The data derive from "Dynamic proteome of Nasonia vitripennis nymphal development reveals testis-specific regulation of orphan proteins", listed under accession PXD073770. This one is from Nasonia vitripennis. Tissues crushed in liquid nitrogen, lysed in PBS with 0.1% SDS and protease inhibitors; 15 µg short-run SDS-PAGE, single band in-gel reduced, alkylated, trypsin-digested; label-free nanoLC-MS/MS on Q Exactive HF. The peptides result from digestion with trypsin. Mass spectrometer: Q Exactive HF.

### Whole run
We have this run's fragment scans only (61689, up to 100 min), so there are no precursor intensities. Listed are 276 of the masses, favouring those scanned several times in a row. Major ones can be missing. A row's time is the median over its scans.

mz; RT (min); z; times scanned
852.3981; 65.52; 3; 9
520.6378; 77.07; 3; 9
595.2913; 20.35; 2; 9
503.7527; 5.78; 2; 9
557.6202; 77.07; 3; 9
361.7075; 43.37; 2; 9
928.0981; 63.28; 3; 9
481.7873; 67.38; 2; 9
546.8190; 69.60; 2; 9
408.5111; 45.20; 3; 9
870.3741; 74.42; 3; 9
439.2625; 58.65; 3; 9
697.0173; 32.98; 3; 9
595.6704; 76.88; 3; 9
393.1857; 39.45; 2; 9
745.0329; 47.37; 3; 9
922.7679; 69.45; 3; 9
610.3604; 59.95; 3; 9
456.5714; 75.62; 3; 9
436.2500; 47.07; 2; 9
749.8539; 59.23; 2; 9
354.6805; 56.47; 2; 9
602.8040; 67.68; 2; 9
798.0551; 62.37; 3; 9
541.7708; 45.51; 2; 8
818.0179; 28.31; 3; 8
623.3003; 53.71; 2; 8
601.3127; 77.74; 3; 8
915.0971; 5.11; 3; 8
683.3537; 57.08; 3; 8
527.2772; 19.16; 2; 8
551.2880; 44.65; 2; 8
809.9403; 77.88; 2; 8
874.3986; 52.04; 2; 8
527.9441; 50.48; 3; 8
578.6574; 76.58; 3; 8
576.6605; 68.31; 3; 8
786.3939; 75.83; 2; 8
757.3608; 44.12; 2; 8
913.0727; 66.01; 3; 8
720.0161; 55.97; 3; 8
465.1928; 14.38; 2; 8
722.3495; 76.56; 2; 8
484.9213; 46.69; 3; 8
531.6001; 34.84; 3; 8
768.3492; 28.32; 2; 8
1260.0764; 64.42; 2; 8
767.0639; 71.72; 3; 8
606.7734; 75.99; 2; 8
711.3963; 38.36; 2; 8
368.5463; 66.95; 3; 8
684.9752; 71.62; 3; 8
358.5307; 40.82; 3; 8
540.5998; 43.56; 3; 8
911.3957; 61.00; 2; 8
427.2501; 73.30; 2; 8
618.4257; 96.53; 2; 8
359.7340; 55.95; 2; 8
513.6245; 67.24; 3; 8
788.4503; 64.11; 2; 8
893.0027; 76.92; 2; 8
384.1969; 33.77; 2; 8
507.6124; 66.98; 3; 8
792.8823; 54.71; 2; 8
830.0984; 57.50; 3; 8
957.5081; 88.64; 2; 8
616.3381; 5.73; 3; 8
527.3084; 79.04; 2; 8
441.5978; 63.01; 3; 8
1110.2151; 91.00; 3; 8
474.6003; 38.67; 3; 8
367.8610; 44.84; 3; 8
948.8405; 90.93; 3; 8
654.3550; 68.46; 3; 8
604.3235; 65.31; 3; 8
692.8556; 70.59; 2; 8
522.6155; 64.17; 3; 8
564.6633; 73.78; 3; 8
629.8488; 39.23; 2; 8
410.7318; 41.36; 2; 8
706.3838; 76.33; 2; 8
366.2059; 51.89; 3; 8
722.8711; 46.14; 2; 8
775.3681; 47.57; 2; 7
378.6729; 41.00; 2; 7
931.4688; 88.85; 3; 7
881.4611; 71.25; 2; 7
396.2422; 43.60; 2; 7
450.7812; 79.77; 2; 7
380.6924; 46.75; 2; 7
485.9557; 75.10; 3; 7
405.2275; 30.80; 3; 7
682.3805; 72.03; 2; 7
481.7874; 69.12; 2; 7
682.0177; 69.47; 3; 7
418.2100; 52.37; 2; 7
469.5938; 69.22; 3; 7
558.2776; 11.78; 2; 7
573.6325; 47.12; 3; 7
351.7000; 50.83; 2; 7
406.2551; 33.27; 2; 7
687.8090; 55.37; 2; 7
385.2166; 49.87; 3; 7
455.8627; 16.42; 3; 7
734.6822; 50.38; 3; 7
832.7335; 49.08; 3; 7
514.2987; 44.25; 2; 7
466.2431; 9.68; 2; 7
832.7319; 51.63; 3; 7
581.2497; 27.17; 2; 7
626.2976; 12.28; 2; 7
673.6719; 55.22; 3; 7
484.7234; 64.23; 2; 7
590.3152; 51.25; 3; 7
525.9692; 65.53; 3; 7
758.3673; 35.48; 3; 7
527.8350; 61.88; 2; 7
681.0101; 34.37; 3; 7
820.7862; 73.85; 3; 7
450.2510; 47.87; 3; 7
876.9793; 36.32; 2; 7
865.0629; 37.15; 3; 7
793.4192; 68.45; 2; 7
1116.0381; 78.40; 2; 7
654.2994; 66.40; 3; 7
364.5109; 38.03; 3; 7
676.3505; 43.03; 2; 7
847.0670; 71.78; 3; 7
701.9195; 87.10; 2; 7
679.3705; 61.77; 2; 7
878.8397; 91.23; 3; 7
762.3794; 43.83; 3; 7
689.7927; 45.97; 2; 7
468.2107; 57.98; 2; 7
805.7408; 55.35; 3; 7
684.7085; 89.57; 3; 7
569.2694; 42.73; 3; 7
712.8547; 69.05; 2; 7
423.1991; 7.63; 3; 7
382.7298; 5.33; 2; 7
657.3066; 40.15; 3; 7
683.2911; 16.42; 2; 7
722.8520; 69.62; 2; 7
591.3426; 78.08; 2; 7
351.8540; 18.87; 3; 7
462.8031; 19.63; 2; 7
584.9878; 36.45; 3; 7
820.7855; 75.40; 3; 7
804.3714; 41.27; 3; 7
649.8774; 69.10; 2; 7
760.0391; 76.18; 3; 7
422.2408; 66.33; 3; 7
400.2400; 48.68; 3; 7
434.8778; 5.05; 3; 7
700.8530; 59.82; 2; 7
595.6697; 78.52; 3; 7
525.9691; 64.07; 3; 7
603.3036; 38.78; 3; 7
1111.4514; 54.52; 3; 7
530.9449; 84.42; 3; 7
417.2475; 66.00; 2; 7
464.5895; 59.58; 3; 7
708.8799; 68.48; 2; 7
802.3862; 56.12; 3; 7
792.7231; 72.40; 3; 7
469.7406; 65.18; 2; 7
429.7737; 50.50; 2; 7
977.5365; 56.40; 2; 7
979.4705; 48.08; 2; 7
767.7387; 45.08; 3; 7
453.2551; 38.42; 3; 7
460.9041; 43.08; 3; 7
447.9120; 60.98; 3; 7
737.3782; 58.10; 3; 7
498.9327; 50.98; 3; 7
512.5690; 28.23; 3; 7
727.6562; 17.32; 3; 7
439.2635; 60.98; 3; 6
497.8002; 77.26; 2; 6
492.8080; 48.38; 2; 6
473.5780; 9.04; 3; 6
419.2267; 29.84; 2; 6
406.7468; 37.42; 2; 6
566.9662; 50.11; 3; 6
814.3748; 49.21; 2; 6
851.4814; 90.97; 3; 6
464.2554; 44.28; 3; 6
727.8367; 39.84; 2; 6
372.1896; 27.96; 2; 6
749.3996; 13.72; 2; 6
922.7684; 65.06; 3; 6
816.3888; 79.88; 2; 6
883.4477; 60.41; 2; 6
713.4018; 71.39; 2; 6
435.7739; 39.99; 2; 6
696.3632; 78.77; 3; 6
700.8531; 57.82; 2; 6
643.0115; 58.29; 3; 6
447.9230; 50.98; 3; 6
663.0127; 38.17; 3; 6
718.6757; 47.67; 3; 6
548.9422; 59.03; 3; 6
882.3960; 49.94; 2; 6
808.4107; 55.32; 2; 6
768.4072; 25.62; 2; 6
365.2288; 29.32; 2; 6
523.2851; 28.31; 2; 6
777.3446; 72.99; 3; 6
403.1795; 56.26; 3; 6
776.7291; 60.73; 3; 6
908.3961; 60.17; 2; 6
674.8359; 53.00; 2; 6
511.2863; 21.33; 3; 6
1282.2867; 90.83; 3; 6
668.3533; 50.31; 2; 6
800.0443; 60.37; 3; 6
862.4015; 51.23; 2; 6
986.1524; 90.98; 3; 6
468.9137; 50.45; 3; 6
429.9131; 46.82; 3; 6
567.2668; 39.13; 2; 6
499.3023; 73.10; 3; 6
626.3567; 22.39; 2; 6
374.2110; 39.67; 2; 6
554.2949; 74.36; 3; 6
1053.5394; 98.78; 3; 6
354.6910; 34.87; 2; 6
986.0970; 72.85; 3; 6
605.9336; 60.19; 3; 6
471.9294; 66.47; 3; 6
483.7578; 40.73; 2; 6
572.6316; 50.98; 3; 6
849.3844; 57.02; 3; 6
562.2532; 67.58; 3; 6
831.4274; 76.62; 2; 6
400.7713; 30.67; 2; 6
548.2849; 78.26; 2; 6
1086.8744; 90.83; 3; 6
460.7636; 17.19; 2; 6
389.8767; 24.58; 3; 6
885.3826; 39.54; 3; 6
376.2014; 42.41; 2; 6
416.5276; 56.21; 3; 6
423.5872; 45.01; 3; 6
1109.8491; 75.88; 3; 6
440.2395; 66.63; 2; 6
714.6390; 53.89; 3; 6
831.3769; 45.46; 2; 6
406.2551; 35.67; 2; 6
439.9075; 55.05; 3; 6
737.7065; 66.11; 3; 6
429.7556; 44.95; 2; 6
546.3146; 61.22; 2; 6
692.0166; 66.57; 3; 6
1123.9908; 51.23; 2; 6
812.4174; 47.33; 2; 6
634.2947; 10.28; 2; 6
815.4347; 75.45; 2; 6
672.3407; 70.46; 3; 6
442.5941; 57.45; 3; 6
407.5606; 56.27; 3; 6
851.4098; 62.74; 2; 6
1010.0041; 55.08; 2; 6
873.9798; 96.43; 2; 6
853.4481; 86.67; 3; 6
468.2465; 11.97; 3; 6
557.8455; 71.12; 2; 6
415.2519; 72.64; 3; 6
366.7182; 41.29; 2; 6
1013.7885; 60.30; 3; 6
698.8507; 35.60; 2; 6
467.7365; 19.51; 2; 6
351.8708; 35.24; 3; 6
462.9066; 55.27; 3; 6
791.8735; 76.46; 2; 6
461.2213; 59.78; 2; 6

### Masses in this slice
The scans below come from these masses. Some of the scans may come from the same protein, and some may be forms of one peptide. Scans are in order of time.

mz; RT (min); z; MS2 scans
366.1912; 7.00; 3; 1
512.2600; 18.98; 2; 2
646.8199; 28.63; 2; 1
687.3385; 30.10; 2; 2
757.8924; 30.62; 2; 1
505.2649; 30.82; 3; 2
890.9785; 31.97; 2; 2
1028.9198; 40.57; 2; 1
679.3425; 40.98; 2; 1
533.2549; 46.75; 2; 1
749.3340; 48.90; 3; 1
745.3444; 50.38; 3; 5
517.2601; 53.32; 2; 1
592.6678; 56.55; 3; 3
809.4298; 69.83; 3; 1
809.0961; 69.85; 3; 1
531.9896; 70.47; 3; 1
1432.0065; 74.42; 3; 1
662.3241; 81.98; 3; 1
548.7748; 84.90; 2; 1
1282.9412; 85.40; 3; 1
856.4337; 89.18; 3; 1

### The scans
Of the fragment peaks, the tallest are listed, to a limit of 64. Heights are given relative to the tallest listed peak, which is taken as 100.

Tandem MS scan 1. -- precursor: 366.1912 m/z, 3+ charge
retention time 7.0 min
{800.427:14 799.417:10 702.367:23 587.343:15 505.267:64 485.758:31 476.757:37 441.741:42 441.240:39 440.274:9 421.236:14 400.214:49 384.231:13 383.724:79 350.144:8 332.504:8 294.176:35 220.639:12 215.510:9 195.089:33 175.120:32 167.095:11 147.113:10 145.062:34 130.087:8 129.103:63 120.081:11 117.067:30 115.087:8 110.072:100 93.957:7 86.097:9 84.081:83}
Explained peaks: {"86.097": "immonium L/I", "110.072": "immonium H", "117.067": "a2", "145.062": "b2", "175.120": "y1", "383.724": "y6++", "441.240": "y7++", "441.741": "y7++ isotope", "476.757": "y8++", "505.267": "y9++"}
Peptide: SGADAHNLRR
How sure: 90%

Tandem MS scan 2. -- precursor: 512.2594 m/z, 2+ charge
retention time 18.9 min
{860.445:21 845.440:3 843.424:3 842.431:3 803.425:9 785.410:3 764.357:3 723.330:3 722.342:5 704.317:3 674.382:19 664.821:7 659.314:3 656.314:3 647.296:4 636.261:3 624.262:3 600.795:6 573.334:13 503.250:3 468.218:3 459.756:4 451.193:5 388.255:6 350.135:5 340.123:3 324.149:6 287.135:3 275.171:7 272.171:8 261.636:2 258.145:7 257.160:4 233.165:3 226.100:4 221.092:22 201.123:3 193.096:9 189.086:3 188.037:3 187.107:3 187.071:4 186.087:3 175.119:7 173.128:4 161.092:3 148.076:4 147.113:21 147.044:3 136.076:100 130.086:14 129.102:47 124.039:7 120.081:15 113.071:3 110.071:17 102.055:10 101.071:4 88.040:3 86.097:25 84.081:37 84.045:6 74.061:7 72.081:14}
Explained peaks: {"74.061": "immonium T", "84.045": "immonium E-H2O", "84.081": "immonium K-NH3", "86.097": "immonium L/I", "101.071": "immonium Q", "102.055": "immonium E", "129.102": "y1-H2O", "130.086": "y1-NH3", "136.076": "immonium Y", "147.113": "y1", "186.087": "GQ internal", "187.071": "GE internal", "193.096": "a2", "221.092": "b2", "257.160": "y2-H2O", "258.145": "y2-NH3", "275.171": "y2", "287.135": "TGQ internal", "350.135": "b3", "388.255": "y3", "503.250": "precursor-H2O++", "573.334": "y5", "636.261": "b6", "674.382": "y6", "785.410": "y7-H2O", "803.425": "y7", "842.431": "y8-H2O", "843.424": "y8-NH3", "860.445": "y8"}
Peptide: YGETGQLQK
How sure: 99%

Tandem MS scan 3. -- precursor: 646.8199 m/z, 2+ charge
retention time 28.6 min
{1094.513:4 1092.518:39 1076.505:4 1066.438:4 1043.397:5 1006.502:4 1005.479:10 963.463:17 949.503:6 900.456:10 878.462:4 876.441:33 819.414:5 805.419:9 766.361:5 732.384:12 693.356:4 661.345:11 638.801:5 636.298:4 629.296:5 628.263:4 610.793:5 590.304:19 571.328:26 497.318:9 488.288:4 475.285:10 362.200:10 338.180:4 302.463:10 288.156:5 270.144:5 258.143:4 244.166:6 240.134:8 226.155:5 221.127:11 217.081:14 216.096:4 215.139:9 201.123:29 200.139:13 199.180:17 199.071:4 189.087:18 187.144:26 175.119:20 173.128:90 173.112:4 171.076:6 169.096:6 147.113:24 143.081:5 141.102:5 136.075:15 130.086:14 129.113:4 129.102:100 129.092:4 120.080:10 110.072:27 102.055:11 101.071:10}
Explained peaks: {"101.071": "immonium Q", "102.055": "immonium E", "129.102": "y1-H2O", "130.086": "y1-NH3", "147.113": "y1", "173.128": "a2", "201.123": "b2", "216.096": "GSA internal", "258.143": "y2-NH3", "270.144": "b3-H2O", "288.156": "b3", "362.200": "y3", "475.285": "y4", "590.304": "y5", "661.345": "y6", "732.384": "y7", "819.414": "y8", "876.441": "y9", "1005.479": "y10", "1092.518": "y11"}
Peptide: SISEGSAADLSQK
How sure: 99%

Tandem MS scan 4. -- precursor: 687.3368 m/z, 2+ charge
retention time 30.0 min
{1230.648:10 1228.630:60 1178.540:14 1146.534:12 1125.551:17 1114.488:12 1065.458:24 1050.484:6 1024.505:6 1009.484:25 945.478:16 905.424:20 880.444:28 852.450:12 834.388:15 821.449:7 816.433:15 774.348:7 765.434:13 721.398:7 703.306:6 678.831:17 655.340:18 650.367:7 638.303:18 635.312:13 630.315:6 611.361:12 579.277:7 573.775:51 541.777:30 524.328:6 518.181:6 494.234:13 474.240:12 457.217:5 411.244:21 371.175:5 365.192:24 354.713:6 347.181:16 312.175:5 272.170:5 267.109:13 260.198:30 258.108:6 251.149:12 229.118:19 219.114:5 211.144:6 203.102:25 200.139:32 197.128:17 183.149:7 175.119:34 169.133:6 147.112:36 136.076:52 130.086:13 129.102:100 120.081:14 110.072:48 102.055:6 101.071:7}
Explained peaks: {"102.055": "immonium E", "110.072": "immonium H", "129.102": "y1-H2O", "130.086": "y1-NH3", "147.112": "y1", "200.139": "a2", "260.198": "y2", "347.181": "b3-H2O", "365.192": "b3", "494.234": "b4", "541.777": "y10-CH4SO++", "573.775": "y10++", "579.277": "y5", "630.315": "y11++", "655.340": "precursor-CH4SO++", "678.831": "precursor-NH3++", "880.444": "y8", "1009.484": "y9", "1050.484": "b10-CH4SO", "1114.488": "b10", "1146.534": "y10"}
Peptide: NLHESTLGM(+15.99)DLK
How sure: 90%
Further peaks fit a co-eluting peptide: LPAKENPAITDSTASYKPR/3 at m/z 687.03, with y1 175.119, b2 211.144, y2 272.170, y6 721.398, b8 821.449, y9 1024.505, y10 1125.551

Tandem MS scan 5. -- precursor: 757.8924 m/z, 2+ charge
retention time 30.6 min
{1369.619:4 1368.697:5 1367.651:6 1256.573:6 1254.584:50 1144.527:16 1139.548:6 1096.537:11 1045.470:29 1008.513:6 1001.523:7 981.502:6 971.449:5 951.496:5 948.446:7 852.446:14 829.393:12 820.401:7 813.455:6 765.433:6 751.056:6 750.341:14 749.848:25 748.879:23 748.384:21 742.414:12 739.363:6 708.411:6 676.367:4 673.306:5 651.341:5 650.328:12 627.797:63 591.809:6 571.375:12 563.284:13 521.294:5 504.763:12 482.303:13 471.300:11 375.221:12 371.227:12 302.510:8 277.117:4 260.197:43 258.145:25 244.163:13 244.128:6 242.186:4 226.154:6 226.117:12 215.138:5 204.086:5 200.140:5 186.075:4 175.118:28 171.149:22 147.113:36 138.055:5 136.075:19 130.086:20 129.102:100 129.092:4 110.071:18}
Explained peaks: {"110.071": "immonium H", "129.102": "y1-H2O", "130.086": "y1-NH3", "147.113": "y1", "215.138": "TL internal", "242.186": "y2-H2O", "260.197": "y2", "375.221": "y3", "504.763": "b9++", "521.294": "b4", "563.284": "y5", "627.797": "b11++", "650.328": "b5", "676.367": "y6", "748.384": "precursor-H2O++", "748.879": "precursor-NH3++", "820.401": "b7-H2O", "951.496": "b8", "1008.513": "b9", "1139.548": "b10", "1254.584": "b11", "1367.651": "b12"}
Peptide: RNLHESTLGMDLK at M+1
How sure: 99%

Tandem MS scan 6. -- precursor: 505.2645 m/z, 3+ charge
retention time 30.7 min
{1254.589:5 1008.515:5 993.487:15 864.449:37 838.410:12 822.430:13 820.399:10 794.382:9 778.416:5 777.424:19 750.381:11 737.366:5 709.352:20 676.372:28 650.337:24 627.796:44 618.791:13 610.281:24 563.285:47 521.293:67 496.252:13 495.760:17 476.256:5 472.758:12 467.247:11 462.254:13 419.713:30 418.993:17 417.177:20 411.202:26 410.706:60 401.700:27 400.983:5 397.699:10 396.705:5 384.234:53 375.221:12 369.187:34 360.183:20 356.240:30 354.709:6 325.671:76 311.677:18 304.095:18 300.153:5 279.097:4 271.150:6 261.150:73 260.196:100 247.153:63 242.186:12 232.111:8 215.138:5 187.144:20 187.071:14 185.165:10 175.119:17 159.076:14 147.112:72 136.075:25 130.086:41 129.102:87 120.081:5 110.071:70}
Compared with scan 4, the neutral mass is about 140.11 Da heavier. Shared peaks include scan 4's y1 and y2. Shifted by that mass: that scan's b10 to 1254.589 (b11 here).
Explained peaks: {"110.071": "immonium H", "129.102": "y1-H2O", "130.086": "y1-NH3", "147.112": "y1", "187.144": "TL-CO internal", "215.138": "TL internal", "242.186": "y2-H2O", "260.196": "y2", "261.150": "b4++", "271.150": "b2", "304.095": "GMD internal", "325.671": "b5++", "356.240": "a3", "360.183": "b6-H2O++", "369.187": "b6++", "375.221": "y3", "384.234": "b3", "410.706": "b7-H2O++", "411.202": "b7-NH3++", "417.177": "LGMD internal", "419.713": "b7++", "467.247": "b8-H2O++", "476.256": "b8++", "495.760": "b9-H2O++", "496.252": "b9-NH3++", "521.293": "b4", "563.285": "y5", "618.791": "b11-H2O++", "627.796": "b11++", "650.337": "b5", "676.372": "y6", "737.366": "b6", "777.424": "y7", "820.399": "b7-H2O", "838.410": "b7", "864.449": "y8", "993.487": "y9", "1008.515": "b9", "1254.589": "b11"}
Peptide: RNLHESTLGMDLK
How sure: 99%

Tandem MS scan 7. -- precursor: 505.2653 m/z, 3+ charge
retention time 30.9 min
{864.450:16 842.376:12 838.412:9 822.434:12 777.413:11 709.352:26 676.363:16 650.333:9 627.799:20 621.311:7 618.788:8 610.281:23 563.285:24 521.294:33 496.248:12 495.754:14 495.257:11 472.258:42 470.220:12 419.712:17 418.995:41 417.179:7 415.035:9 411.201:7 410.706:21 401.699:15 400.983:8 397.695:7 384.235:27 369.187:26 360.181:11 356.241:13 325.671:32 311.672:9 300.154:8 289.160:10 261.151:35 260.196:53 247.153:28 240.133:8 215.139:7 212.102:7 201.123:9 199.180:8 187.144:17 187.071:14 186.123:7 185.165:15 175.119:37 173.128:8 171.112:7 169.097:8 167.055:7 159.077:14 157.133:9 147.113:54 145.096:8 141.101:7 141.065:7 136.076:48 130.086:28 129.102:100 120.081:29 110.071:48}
Same precursor as scan 6 and at about the same time. Recurring here: scan 6's b7++, b11++, y1, y2, y5, y6, y7 and y8.
Explained peaks: {"110.071": "immonium H", "129.102": "y1-H2O", "130.086": "y1-NH3", "147.113": "y1", "171.112": "LG internal", "187.144": "TL-CO internal", "215.139": "TL internal", "260.196": "y2", "261.151": "b4++", "325.671": "b5++", "356.241": "a3", "360.181": "b6-H2O++", "369.187": "b6++", "384.235": "b3", "410.706": "b7-H2O++", "411.201": "b7-NH3++", "417.179": "LGMD internal", "419.712": "b7++", "495.754": "b9-H2O++", "496.248": "b9-NH3++", "521.294": "b4", "563.285": "y5", "618.788": "b11-H2O++", "627.799": "b11++", "650.333": "b5", "676.363": "y6", "777.413": "y7", "838.412": "b7", "864.450": "y8"}
Peptide: RNLHESTLGMDLK
How sure: 99%

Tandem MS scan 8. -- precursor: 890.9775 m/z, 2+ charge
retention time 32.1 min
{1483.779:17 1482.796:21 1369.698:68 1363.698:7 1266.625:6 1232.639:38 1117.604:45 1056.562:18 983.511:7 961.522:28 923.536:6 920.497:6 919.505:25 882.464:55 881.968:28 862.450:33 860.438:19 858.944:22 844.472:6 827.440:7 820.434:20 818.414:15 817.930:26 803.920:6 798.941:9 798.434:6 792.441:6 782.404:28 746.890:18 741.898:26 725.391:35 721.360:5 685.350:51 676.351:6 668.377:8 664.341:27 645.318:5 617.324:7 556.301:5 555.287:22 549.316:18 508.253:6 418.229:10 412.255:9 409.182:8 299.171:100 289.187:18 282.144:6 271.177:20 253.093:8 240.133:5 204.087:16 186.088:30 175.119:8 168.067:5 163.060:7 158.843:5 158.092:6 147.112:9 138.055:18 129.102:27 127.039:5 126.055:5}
Explained peaks: {"129.102": "y1-H2O", "147.112": "y1", "158.092": "a2", "186.088": "b2", "253.093": "HD internal", "271.177": "a3", "282.144": "b3-NH3", "289.187": "y3", "299.171": "b3", "409.182": "HDGV internal", "412.255": "b4", "418.229": "y4", "549.316": "b5", "555.287": "y5", "664.341": "b6", "668.377": "y6", "676.351": "y13-H2O++", "685.350": "y13++", "721.360": "b7", "725.391": "y7", "741.898": "y14++", "746.890": "b14++", "782.404": "b15++", "792.441": "a8", "798.434": "y15++", "798.941": "y15++ isotope", "817.930": "b16++", "820.434": "b8", "862.450": "y8", "881.968": "precursor-H2O++", "882.464": "precursor-NH3++", "919.505": "b9", "961.522": "y9", "1056.562": "b10", "1117.604": "y11", "1232.639": "y12", "1369.698": "y13", "1482.796": "y14"}
Peptide: NALIHDGVVHGLHEAAK
How sure: 99%

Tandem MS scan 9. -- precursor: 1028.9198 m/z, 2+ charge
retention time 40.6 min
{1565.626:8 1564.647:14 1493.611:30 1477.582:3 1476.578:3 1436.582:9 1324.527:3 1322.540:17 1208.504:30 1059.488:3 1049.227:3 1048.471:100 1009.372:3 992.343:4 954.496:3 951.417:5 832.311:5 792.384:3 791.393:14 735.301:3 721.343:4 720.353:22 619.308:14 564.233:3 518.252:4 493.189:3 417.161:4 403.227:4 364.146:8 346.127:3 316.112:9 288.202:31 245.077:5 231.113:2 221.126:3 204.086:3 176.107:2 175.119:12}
Explained peaks: {"175.119": "y1", "221.126": "a2", "231.113": "b2-H2O", "245.077": "DE internal", "288.202": "y2", "316.112": "DEA internal", "346.127": "TDE internal", "364.146": "b3", "403.227": "y3", "417.161": "TDEA internal", "493.189": "b4", "518.252": "y4", "564.233": "b5", "619.308": "y5", "720.353": "y6", "735.301": "b7", "791.393": "y7", "832.311": "b8-NH3", "951.417": "y8", "992.343": "b9-NH3", "1009.372": "b9", "1048.471": "y9", "1208.504": "y10", "1322.540": "y11", "1436.582": "y12", "1476.578": "y13-NH3", "1477.582": "y13-NH3 isotope", "1493.611": "y13", "1564.647": "y14"}
Peptide: FTDEAGNNC(+57.02)PC(+57.02)ATTDDLR
How sure: 99%

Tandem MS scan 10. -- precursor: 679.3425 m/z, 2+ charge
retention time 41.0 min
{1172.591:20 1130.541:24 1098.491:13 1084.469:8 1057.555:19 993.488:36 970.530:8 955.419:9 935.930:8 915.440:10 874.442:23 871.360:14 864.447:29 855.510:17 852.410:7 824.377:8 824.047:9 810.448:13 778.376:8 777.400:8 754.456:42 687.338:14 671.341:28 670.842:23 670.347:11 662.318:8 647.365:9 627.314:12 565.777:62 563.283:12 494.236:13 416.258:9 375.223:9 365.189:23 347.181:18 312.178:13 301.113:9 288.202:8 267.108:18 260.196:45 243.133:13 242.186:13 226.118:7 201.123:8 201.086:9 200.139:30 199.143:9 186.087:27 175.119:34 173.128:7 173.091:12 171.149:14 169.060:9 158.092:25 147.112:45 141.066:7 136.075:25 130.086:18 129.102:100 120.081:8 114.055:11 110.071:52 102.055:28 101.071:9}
Compared with scan 4, the neutral mass is about 15.99 Da lighter. Shared peaks include scan 4's b3, b4, y1 and y2. Shifted by that mass: scan 4's b10 to 1098.491, y5 to 563.283, y8 to 864.447, y9 to 993.488, y10 to 1130.541.
Explained peaks: {"102.055": "immonium E", "110.071": "immonium H", "129.102": "y1-H2O", "130.086": "y1-NH3", "147.112": "y1", "200.139": "a2", "242.186": "y2-H2O", "260.196": "y2", "267.108": "HE internal", "347.181": "b3-H2O", "365.189": "b3", "375.223": "y3", "494.236": "b4", "563.283": "y5", "565.777": "y10++", "778.376": "b7-NH3", "852.410": "b8", "864.447": "y8", "993.488": "y9", "1098.491": "b10", "1130.541": "y10"}
Peptide: NLHESTLGMDLK
How sure: 99%

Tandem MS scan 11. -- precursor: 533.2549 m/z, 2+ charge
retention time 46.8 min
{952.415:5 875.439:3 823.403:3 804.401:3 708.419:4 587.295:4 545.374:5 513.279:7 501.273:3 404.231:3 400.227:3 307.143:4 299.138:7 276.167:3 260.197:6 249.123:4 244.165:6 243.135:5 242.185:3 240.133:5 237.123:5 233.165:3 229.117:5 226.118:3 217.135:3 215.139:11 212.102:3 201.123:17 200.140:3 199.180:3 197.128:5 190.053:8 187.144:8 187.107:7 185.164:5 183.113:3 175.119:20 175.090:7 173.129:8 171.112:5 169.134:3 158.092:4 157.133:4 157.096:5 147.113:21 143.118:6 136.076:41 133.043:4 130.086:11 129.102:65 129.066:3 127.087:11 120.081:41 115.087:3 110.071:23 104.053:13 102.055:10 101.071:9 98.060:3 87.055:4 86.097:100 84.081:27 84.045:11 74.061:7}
Explained peaks: {"84.045": "immonium E-H2O", "84.081": "immonium K-NH3", "86.097": "immonium L/I", "102.055": "immonium E", "129.102": "y1-H2O", "130.086": "y1-NH3", "133.043": "immonium C(cam)", "143.118": "a2", "147.113": "y1", "171.112": "b2", "307.143": "y2", "952.415": "y8"}
Peptide: LGEW(+31.99)AGLC(+57.02)K
How sure: 35%
Next best: anything else 65%

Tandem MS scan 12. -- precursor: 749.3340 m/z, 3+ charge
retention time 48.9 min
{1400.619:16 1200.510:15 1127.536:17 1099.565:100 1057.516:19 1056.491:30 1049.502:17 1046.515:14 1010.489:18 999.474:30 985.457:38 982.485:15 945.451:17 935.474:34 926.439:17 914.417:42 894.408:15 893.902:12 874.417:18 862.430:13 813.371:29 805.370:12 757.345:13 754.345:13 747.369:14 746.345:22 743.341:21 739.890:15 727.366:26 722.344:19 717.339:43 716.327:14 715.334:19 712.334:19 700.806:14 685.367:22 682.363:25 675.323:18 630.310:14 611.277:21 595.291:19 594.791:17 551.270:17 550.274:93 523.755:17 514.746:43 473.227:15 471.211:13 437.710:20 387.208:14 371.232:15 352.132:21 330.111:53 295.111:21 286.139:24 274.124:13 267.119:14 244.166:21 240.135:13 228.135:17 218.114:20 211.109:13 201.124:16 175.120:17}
Explained peaks: {"330.111": "b3-NH3", "682.363": "y5", "700.806": "y11++", "715.334": "b6-H2O", "716.327": "b6-NH3", "743.341": "precursor-H2O+++", "757.345": "y12++", "805.370": "y13-NH3++", "893.902": "y14++", "894.408": "y14++ isotope", "926.439": "y7", "1046.515": "b9", "1200.510": "y9"}
Peptide: QAM(+15.99)LC(+57.02)ILAENC(+57.02)DEPM(+15.99)YKK
How sure: 90%

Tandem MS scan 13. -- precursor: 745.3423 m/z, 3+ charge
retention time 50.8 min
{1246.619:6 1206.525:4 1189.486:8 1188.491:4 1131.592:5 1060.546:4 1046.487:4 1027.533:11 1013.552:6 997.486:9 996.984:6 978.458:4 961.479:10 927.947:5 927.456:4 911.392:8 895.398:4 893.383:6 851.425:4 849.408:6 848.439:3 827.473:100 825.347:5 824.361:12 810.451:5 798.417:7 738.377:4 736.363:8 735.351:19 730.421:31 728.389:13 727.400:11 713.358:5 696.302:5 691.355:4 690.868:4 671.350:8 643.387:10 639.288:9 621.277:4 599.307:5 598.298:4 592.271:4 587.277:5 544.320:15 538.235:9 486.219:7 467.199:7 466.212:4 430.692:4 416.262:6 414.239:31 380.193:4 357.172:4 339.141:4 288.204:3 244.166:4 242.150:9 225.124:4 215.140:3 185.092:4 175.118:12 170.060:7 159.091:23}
Explained peaks: none made
Peptide: none found

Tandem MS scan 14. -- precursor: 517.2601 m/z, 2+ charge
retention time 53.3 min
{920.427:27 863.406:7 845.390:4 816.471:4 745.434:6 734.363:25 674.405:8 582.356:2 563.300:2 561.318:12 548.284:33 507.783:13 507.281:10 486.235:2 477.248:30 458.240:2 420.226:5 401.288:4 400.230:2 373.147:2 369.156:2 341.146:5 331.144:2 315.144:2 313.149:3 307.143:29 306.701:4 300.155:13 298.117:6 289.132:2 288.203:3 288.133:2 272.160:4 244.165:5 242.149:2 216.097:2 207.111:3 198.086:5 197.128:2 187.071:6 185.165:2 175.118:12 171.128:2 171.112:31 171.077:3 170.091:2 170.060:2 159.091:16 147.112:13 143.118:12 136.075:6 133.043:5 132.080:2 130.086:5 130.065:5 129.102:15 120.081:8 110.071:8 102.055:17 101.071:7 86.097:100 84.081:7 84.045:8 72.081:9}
Explained peaks: {"84.045": "immonium E-H2O", "84.081": "immonium K-NH3", "86.097": "immonium L/I", "102.055": "immonium E", "129.102": "y1-H2O", "130.086": "y1-NH3", "133.043": "immonium C(cam)", "143.118": "a2", "147.112": "y1", "159.091": "immonium W", "171.112": "b2", "187.071": "GE internal", "242.149": "AGL internal", "272.160": "a3", "289.132": "y2-H2O", "300.155": "b3", "307.143": "y2", "315.144": "WAG internal", "331.144": "GLC(+57.02) internal", "373.147": "GEW internal", "420.226": "y3", "458.240": "a4", "477.248": "y4", "486.235": "b4", "548.284": "y5", "734.363": "y6", "845.390": "y7-H2O", "863.406": "y7", "920.427": "y8"}
Peptide: LGEWAGLC(+57.02)K
How sure: 99%
Further peaks fit a co-eluting peptide: QSAALC(+57.02)LLR/2 at m/z 516.29, with y1 175.118, b2 216.097, y2 288.203, y3 401.288, y4 561.318, y6 745.434, y7 816.471

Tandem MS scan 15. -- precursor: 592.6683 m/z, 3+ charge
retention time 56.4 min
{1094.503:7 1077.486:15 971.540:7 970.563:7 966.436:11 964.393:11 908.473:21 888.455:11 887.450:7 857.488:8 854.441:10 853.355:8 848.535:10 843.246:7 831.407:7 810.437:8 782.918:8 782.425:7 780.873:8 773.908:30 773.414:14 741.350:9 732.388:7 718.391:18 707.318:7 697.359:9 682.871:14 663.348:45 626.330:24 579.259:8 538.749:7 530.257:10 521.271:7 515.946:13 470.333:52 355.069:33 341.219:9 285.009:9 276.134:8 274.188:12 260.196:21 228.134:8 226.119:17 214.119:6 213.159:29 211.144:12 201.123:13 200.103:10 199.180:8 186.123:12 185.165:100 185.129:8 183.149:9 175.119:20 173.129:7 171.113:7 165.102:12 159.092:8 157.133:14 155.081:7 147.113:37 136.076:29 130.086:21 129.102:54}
Explained peaks: {"129.102": "y1-H2O", "130.086": "y1-NH3", "147.113": "y1", "185.165": "a2", "213.159": "b2", "260.196": "y2", "341.219": "b3", "470.333": "y4", "626.330": "y10++", "682.871": "y11++", "718.391": "y12++", "773.414": "y13-H2O++", "773.908": "y13-NH3++", "782.425": "y13++", "848.535": "y7"}
Peptide: LVQALC(+57.02)NEHQIPLIK
How sure: 99%

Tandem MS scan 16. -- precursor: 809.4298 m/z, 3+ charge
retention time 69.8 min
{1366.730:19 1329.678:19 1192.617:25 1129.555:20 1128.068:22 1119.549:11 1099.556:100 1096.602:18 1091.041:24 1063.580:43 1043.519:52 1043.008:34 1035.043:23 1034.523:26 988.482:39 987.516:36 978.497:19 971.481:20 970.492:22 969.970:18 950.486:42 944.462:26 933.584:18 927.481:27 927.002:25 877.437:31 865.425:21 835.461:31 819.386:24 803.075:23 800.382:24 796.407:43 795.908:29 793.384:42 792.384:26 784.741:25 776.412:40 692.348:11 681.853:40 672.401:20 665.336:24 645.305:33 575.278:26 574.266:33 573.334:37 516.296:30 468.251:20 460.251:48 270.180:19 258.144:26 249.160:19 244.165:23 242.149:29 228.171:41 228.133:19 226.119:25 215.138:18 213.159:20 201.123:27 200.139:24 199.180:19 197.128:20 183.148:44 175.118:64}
Explained peaks: {"228.171": "b2", "258.144": "y2-NH3", "270.180": "VIG internal", "460.251": "y4", "573.334": "y5", "665.336": "y11++", "672.401": "y6", "681.853": "b11++", "795.908": "b13++", "796.407": "b13++ isotope", "835.461": "y7", "877.437": "b14++", "950.486": "y8", "969.970": "y16-NH3++", "978.497": "y16++", "1043.008": "y17++", "1043.519": "y17++ isotope", "1063.580": "y9", "1091.041": "y18-NH3++", "1096.602": "b9", "1099.556": "y18++", "1192.617": "y10", "1329.678": "y11"}
Peptide: VKLEQQQLEHELDYVIGQQK at M+1
How sure: 99%

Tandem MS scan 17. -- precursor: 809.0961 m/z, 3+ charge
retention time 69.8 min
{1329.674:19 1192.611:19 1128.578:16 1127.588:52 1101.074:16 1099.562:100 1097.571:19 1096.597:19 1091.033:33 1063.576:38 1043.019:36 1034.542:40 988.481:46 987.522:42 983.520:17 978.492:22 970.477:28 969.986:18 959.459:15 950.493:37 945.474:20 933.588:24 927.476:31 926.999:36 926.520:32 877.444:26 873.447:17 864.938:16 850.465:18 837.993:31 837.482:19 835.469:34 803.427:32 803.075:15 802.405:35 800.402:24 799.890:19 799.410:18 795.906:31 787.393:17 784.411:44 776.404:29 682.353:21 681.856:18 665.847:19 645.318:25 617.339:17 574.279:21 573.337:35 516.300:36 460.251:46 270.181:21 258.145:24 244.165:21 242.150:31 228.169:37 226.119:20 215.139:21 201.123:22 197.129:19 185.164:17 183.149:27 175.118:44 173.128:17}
Explained peaks: {"228.169": "b2", "258.145": "y2-NH3", "270.181": "VIG internal", "460.251": "y4", "573.337": "y5", "617.339": "b10++", "681.856": "b11++", "682.353": "b11++ isotope", "787.393": "b13-NH3++", "795.906": "b13++", "803.427": "precursor-NH3+++", "835.469": "y7", "877.444": "b14++", "950.493": "y8", "969.986": "y16-NH3++", "978.492": "y16++", "983.520": "b16++", "1043.019": "y17++", "1063.576": "y9", "1091.033": "y18-NH3++", "1096.597": "b9", "1099.562": "y18++", "1192.611": "y10", "1329.674": "y11"}
Peptide: VKLEQQQLEHELDYVIGQQK
How sure: 99%

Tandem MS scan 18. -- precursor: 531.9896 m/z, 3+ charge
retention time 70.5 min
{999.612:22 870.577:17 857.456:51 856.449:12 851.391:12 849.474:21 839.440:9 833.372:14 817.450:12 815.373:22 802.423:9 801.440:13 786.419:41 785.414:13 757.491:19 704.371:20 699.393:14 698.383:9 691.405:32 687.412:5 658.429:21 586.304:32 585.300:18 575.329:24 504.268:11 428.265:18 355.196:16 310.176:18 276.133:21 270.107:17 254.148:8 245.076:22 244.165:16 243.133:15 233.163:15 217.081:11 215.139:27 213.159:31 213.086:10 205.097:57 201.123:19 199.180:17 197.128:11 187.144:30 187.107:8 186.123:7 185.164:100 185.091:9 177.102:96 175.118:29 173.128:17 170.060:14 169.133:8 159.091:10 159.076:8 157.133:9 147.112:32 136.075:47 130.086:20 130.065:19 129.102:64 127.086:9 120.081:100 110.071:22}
Explained peaks: {"129.102": "y1-H2O", "130.086": "y1-NH3", "147.112": "y1", "185.164": "a2", "213.159": "b2", "658.429": "y6", "691.405": "y13++", "757.491": "y7", "870.577": "y8", "999.612": "y9"}
Peptide: IVGPDIEIVAAQLKK
How sure: 90%
Further peaks fit a co-eluting peptide: GFASIFQYK/2 at m/z 530.78, with b2 205.097, b3 276.133, y2 310.176, y4 585.300, y5 698.383, y6 785.414, y7 856.449

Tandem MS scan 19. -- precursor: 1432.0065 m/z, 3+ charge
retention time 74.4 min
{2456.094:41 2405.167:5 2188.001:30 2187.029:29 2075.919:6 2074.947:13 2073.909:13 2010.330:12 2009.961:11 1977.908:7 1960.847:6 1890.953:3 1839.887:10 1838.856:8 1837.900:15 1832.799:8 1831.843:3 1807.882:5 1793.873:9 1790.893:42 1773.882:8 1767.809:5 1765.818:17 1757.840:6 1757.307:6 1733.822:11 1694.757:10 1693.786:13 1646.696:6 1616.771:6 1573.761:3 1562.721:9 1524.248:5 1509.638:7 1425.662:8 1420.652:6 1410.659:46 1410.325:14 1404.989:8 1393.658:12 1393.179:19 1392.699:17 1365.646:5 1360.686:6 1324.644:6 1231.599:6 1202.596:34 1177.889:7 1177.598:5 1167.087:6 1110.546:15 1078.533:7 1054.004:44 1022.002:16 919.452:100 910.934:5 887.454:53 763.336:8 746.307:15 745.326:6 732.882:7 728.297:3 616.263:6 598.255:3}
Explained peaks: none made
Peptide: unidentified

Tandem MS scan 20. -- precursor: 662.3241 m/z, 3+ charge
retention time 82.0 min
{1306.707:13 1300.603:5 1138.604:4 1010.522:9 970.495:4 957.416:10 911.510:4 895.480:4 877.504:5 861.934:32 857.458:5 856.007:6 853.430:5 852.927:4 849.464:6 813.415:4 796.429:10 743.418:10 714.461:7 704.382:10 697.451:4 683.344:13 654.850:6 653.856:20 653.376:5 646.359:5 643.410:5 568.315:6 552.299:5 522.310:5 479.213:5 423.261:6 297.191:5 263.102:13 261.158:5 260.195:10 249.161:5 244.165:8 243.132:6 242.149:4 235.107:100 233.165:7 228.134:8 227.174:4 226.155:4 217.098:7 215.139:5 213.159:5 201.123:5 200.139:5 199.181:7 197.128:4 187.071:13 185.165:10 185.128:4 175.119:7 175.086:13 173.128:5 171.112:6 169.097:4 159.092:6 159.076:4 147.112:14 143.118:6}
Explained peaks: {"147.112": "y1", "159.076": "GE-CO internal", "169.097": "PA internal", "185.165": "VL-CO internal", "187.071": "GE internal", "200.139": "AK internal", "213.159": "VL internal", "235.107": "a2", "260.195": "y2", "263.102": "b2", "297.191": "PAK internal", "423.261": "y3", "479.213": "b9-H2O++", "552.299": "y4", "653.856": "y11++", "683.344": "y5", "704.382": "y12++", "796.429": "y6", "852.927": "y15-H2O++", "853.430": "y15-NH3++", "861.934": "y15++", "1010.522": "y8", "1138.604": "y9", "1306.707": "y11"}
Peptide: DFGEETPAKDVLMEYLK
How sure: 99%

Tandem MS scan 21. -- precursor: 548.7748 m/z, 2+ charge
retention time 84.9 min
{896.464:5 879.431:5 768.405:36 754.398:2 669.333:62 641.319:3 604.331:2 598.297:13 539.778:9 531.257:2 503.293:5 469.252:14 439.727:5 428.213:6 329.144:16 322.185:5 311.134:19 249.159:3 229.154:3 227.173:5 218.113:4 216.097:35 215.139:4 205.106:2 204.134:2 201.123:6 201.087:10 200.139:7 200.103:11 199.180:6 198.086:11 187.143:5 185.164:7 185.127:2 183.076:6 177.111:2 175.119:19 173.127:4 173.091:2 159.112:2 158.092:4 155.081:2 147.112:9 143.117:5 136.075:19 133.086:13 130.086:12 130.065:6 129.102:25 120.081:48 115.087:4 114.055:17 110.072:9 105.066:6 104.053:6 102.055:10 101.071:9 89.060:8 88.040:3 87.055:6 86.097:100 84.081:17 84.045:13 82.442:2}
Explained peaks: {"84.045": "immonium E-H2O", "101.071": "immonium Q", "102.055": "immonium E", "114.055": "b1", "120.081": "immonium F", "158.092": "y1-NH3", "173.091": "a2", "175.119": "y1", "183.076": "b2-H2O", "198.086": "SQ-H2O internal", "201.087": "b2", "216.097": "SQ internal", "311.134": "b3-H2O", "322.185": "y2", "329.144": "b3", "428.213": "b4", "439.727": "y7-H2O++", "469.252": "y3", "539.778": "precursor-H2O++", "598.297": "y4", "669.333": "y5", "768.405": "y6", "879.431": "y7-NH3", "896.464": "y7"}
Peptide: (+42.01)-ASQVAEFFR
How sure: 99%

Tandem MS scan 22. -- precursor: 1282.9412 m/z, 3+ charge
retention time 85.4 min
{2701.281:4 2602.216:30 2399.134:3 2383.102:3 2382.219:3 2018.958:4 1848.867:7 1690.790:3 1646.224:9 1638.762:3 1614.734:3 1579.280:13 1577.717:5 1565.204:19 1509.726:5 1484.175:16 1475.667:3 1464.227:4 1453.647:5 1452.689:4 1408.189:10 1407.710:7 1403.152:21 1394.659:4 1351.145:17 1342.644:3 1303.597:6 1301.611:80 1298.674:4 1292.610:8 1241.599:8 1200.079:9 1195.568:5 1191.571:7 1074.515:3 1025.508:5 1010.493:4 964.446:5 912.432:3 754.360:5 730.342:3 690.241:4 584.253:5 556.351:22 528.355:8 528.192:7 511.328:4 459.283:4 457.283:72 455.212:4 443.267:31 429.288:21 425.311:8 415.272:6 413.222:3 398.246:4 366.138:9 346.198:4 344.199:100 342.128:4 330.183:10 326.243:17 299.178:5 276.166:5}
Explained peaks: none made
Peptide: no peptide assigned

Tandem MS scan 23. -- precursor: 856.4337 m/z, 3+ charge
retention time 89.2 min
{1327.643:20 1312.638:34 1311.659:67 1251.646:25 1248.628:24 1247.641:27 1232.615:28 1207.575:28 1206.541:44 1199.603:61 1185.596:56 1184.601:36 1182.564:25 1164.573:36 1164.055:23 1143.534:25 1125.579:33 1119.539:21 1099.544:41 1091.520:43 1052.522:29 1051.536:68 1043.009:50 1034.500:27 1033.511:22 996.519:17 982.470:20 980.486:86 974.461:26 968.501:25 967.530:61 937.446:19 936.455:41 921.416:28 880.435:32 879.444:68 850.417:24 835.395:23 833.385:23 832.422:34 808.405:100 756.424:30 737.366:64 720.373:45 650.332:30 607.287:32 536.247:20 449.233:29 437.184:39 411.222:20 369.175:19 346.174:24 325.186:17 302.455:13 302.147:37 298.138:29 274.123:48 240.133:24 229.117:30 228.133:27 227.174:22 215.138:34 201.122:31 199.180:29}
Explained peaks: none made
Peptide: unidentified

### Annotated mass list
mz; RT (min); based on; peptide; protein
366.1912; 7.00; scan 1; SGADAHNLRR; Multiple PDZ domain protein (A0A7M7QCN3)
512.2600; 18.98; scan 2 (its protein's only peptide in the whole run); YGETGQLQK; RRM domain-containing protein (A0A7M7QJ11) (rests on one peptide)
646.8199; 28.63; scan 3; SISEGSAADLSQK; Multiple PDZ domain protein (A0A7M7QCN3)
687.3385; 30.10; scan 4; NLHESTLGM(+15.99)DLK; 60S ribosomal protein L29 (A0A7M7G7N2)
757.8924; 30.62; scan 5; RNLHESTLGMDLK at M+1; 60S ribosomal protein L29 (A0A7M7G7N2)
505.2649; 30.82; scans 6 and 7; RNLHESTLGMDLK; 60S ribosomal protein L29 (A0A7M7G7N2)
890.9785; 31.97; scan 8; NALIHDGVVHGLHEAAK; 40S ribosomal protein S12 (A0A7M7LM97)
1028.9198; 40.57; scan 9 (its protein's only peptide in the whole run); FTDEAGNNC(+57.02)PC(+57.02)ATTDDLR; Kazal-like domain-containing protein (A0A7M7GE40) (rests on one peptide)
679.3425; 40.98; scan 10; NLHESTLGMDLK; 60S ribosomal protein L29 (A0A7M7G7N2)
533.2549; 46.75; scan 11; LGEW(+31.99)AGLC(+57.02)K (only a guess); 40S ribosomal protein S12 (A0A7M7LM97), if the peptide is right
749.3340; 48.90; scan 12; QAM(+15.99)LC(+57.02)ILAENC(+57.02)DEPM(+15.99)YKK; 40S ribosomal protein S12 (A0A7M7LM97)
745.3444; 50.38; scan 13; unknown; -
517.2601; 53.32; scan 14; LGEWAGLC(+57.02)K; 40S ribosomal protein S12 (A0A7M7LM97)
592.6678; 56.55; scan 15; LVQALC(+57.02)NEHQIPLIK; 40S ribosomal protein S12 (A0A7M7LM97)
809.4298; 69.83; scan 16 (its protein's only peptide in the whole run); VKLEQQQLEHELDYVIGQQK at M+1; Nucleoporin NSP1-like C-terminal domain-containing protein (A0A7M7G8N0) (rests on one peptide)
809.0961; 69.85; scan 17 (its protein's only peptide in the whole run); VKLEQQQLEHELDYVIGQQK; Nucleoporin NSP1-like C-terminal domain-containing protein (A0A7M7G8N0) (rests on one peptide)
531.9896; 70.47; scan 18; IVGPDIEIVAAQLKK; Multiple PDZ domain protein (A0A7M7QCN3)
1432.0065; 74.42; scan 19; unknown; -
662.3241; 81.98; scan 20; DFGEETPAKDVLMEYLK; 40S ribosomal protein S12 (A0A7M7LM97)
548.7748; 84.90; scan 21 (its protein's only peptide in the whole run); (+42.01)-ASQVAEFFR; Fatty acyl-CoA reductase (A0A7M7G670) (rests on one peptide)
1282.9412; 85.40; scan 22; unknown; -
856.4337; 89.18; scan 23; unknown; -

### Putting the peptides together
- Scans 1, 3 and 18: 3 peptides of Multiple PDZ domain protein (A0A7M7QCN3). These scans cover residues 494-503, 604-616 and 762-776 of its 2551 residues.
- Scans 4, 5, 6, 7 and 10: 2 peptides of 60S ribosomal protein L29 (100115975, A0A7M7G7N2). These scans cover residues 26-38 of its 71 residues.
- Scans 8, 12, 14, 15 and 20: 5 peptides of 40S ribosomal protein S12 (100114141, A0A7M7LM97). These scans cover residues 30-46, 52-84, 91-99 and 119-135 of its 140 residues. Scan 11 may belong here too.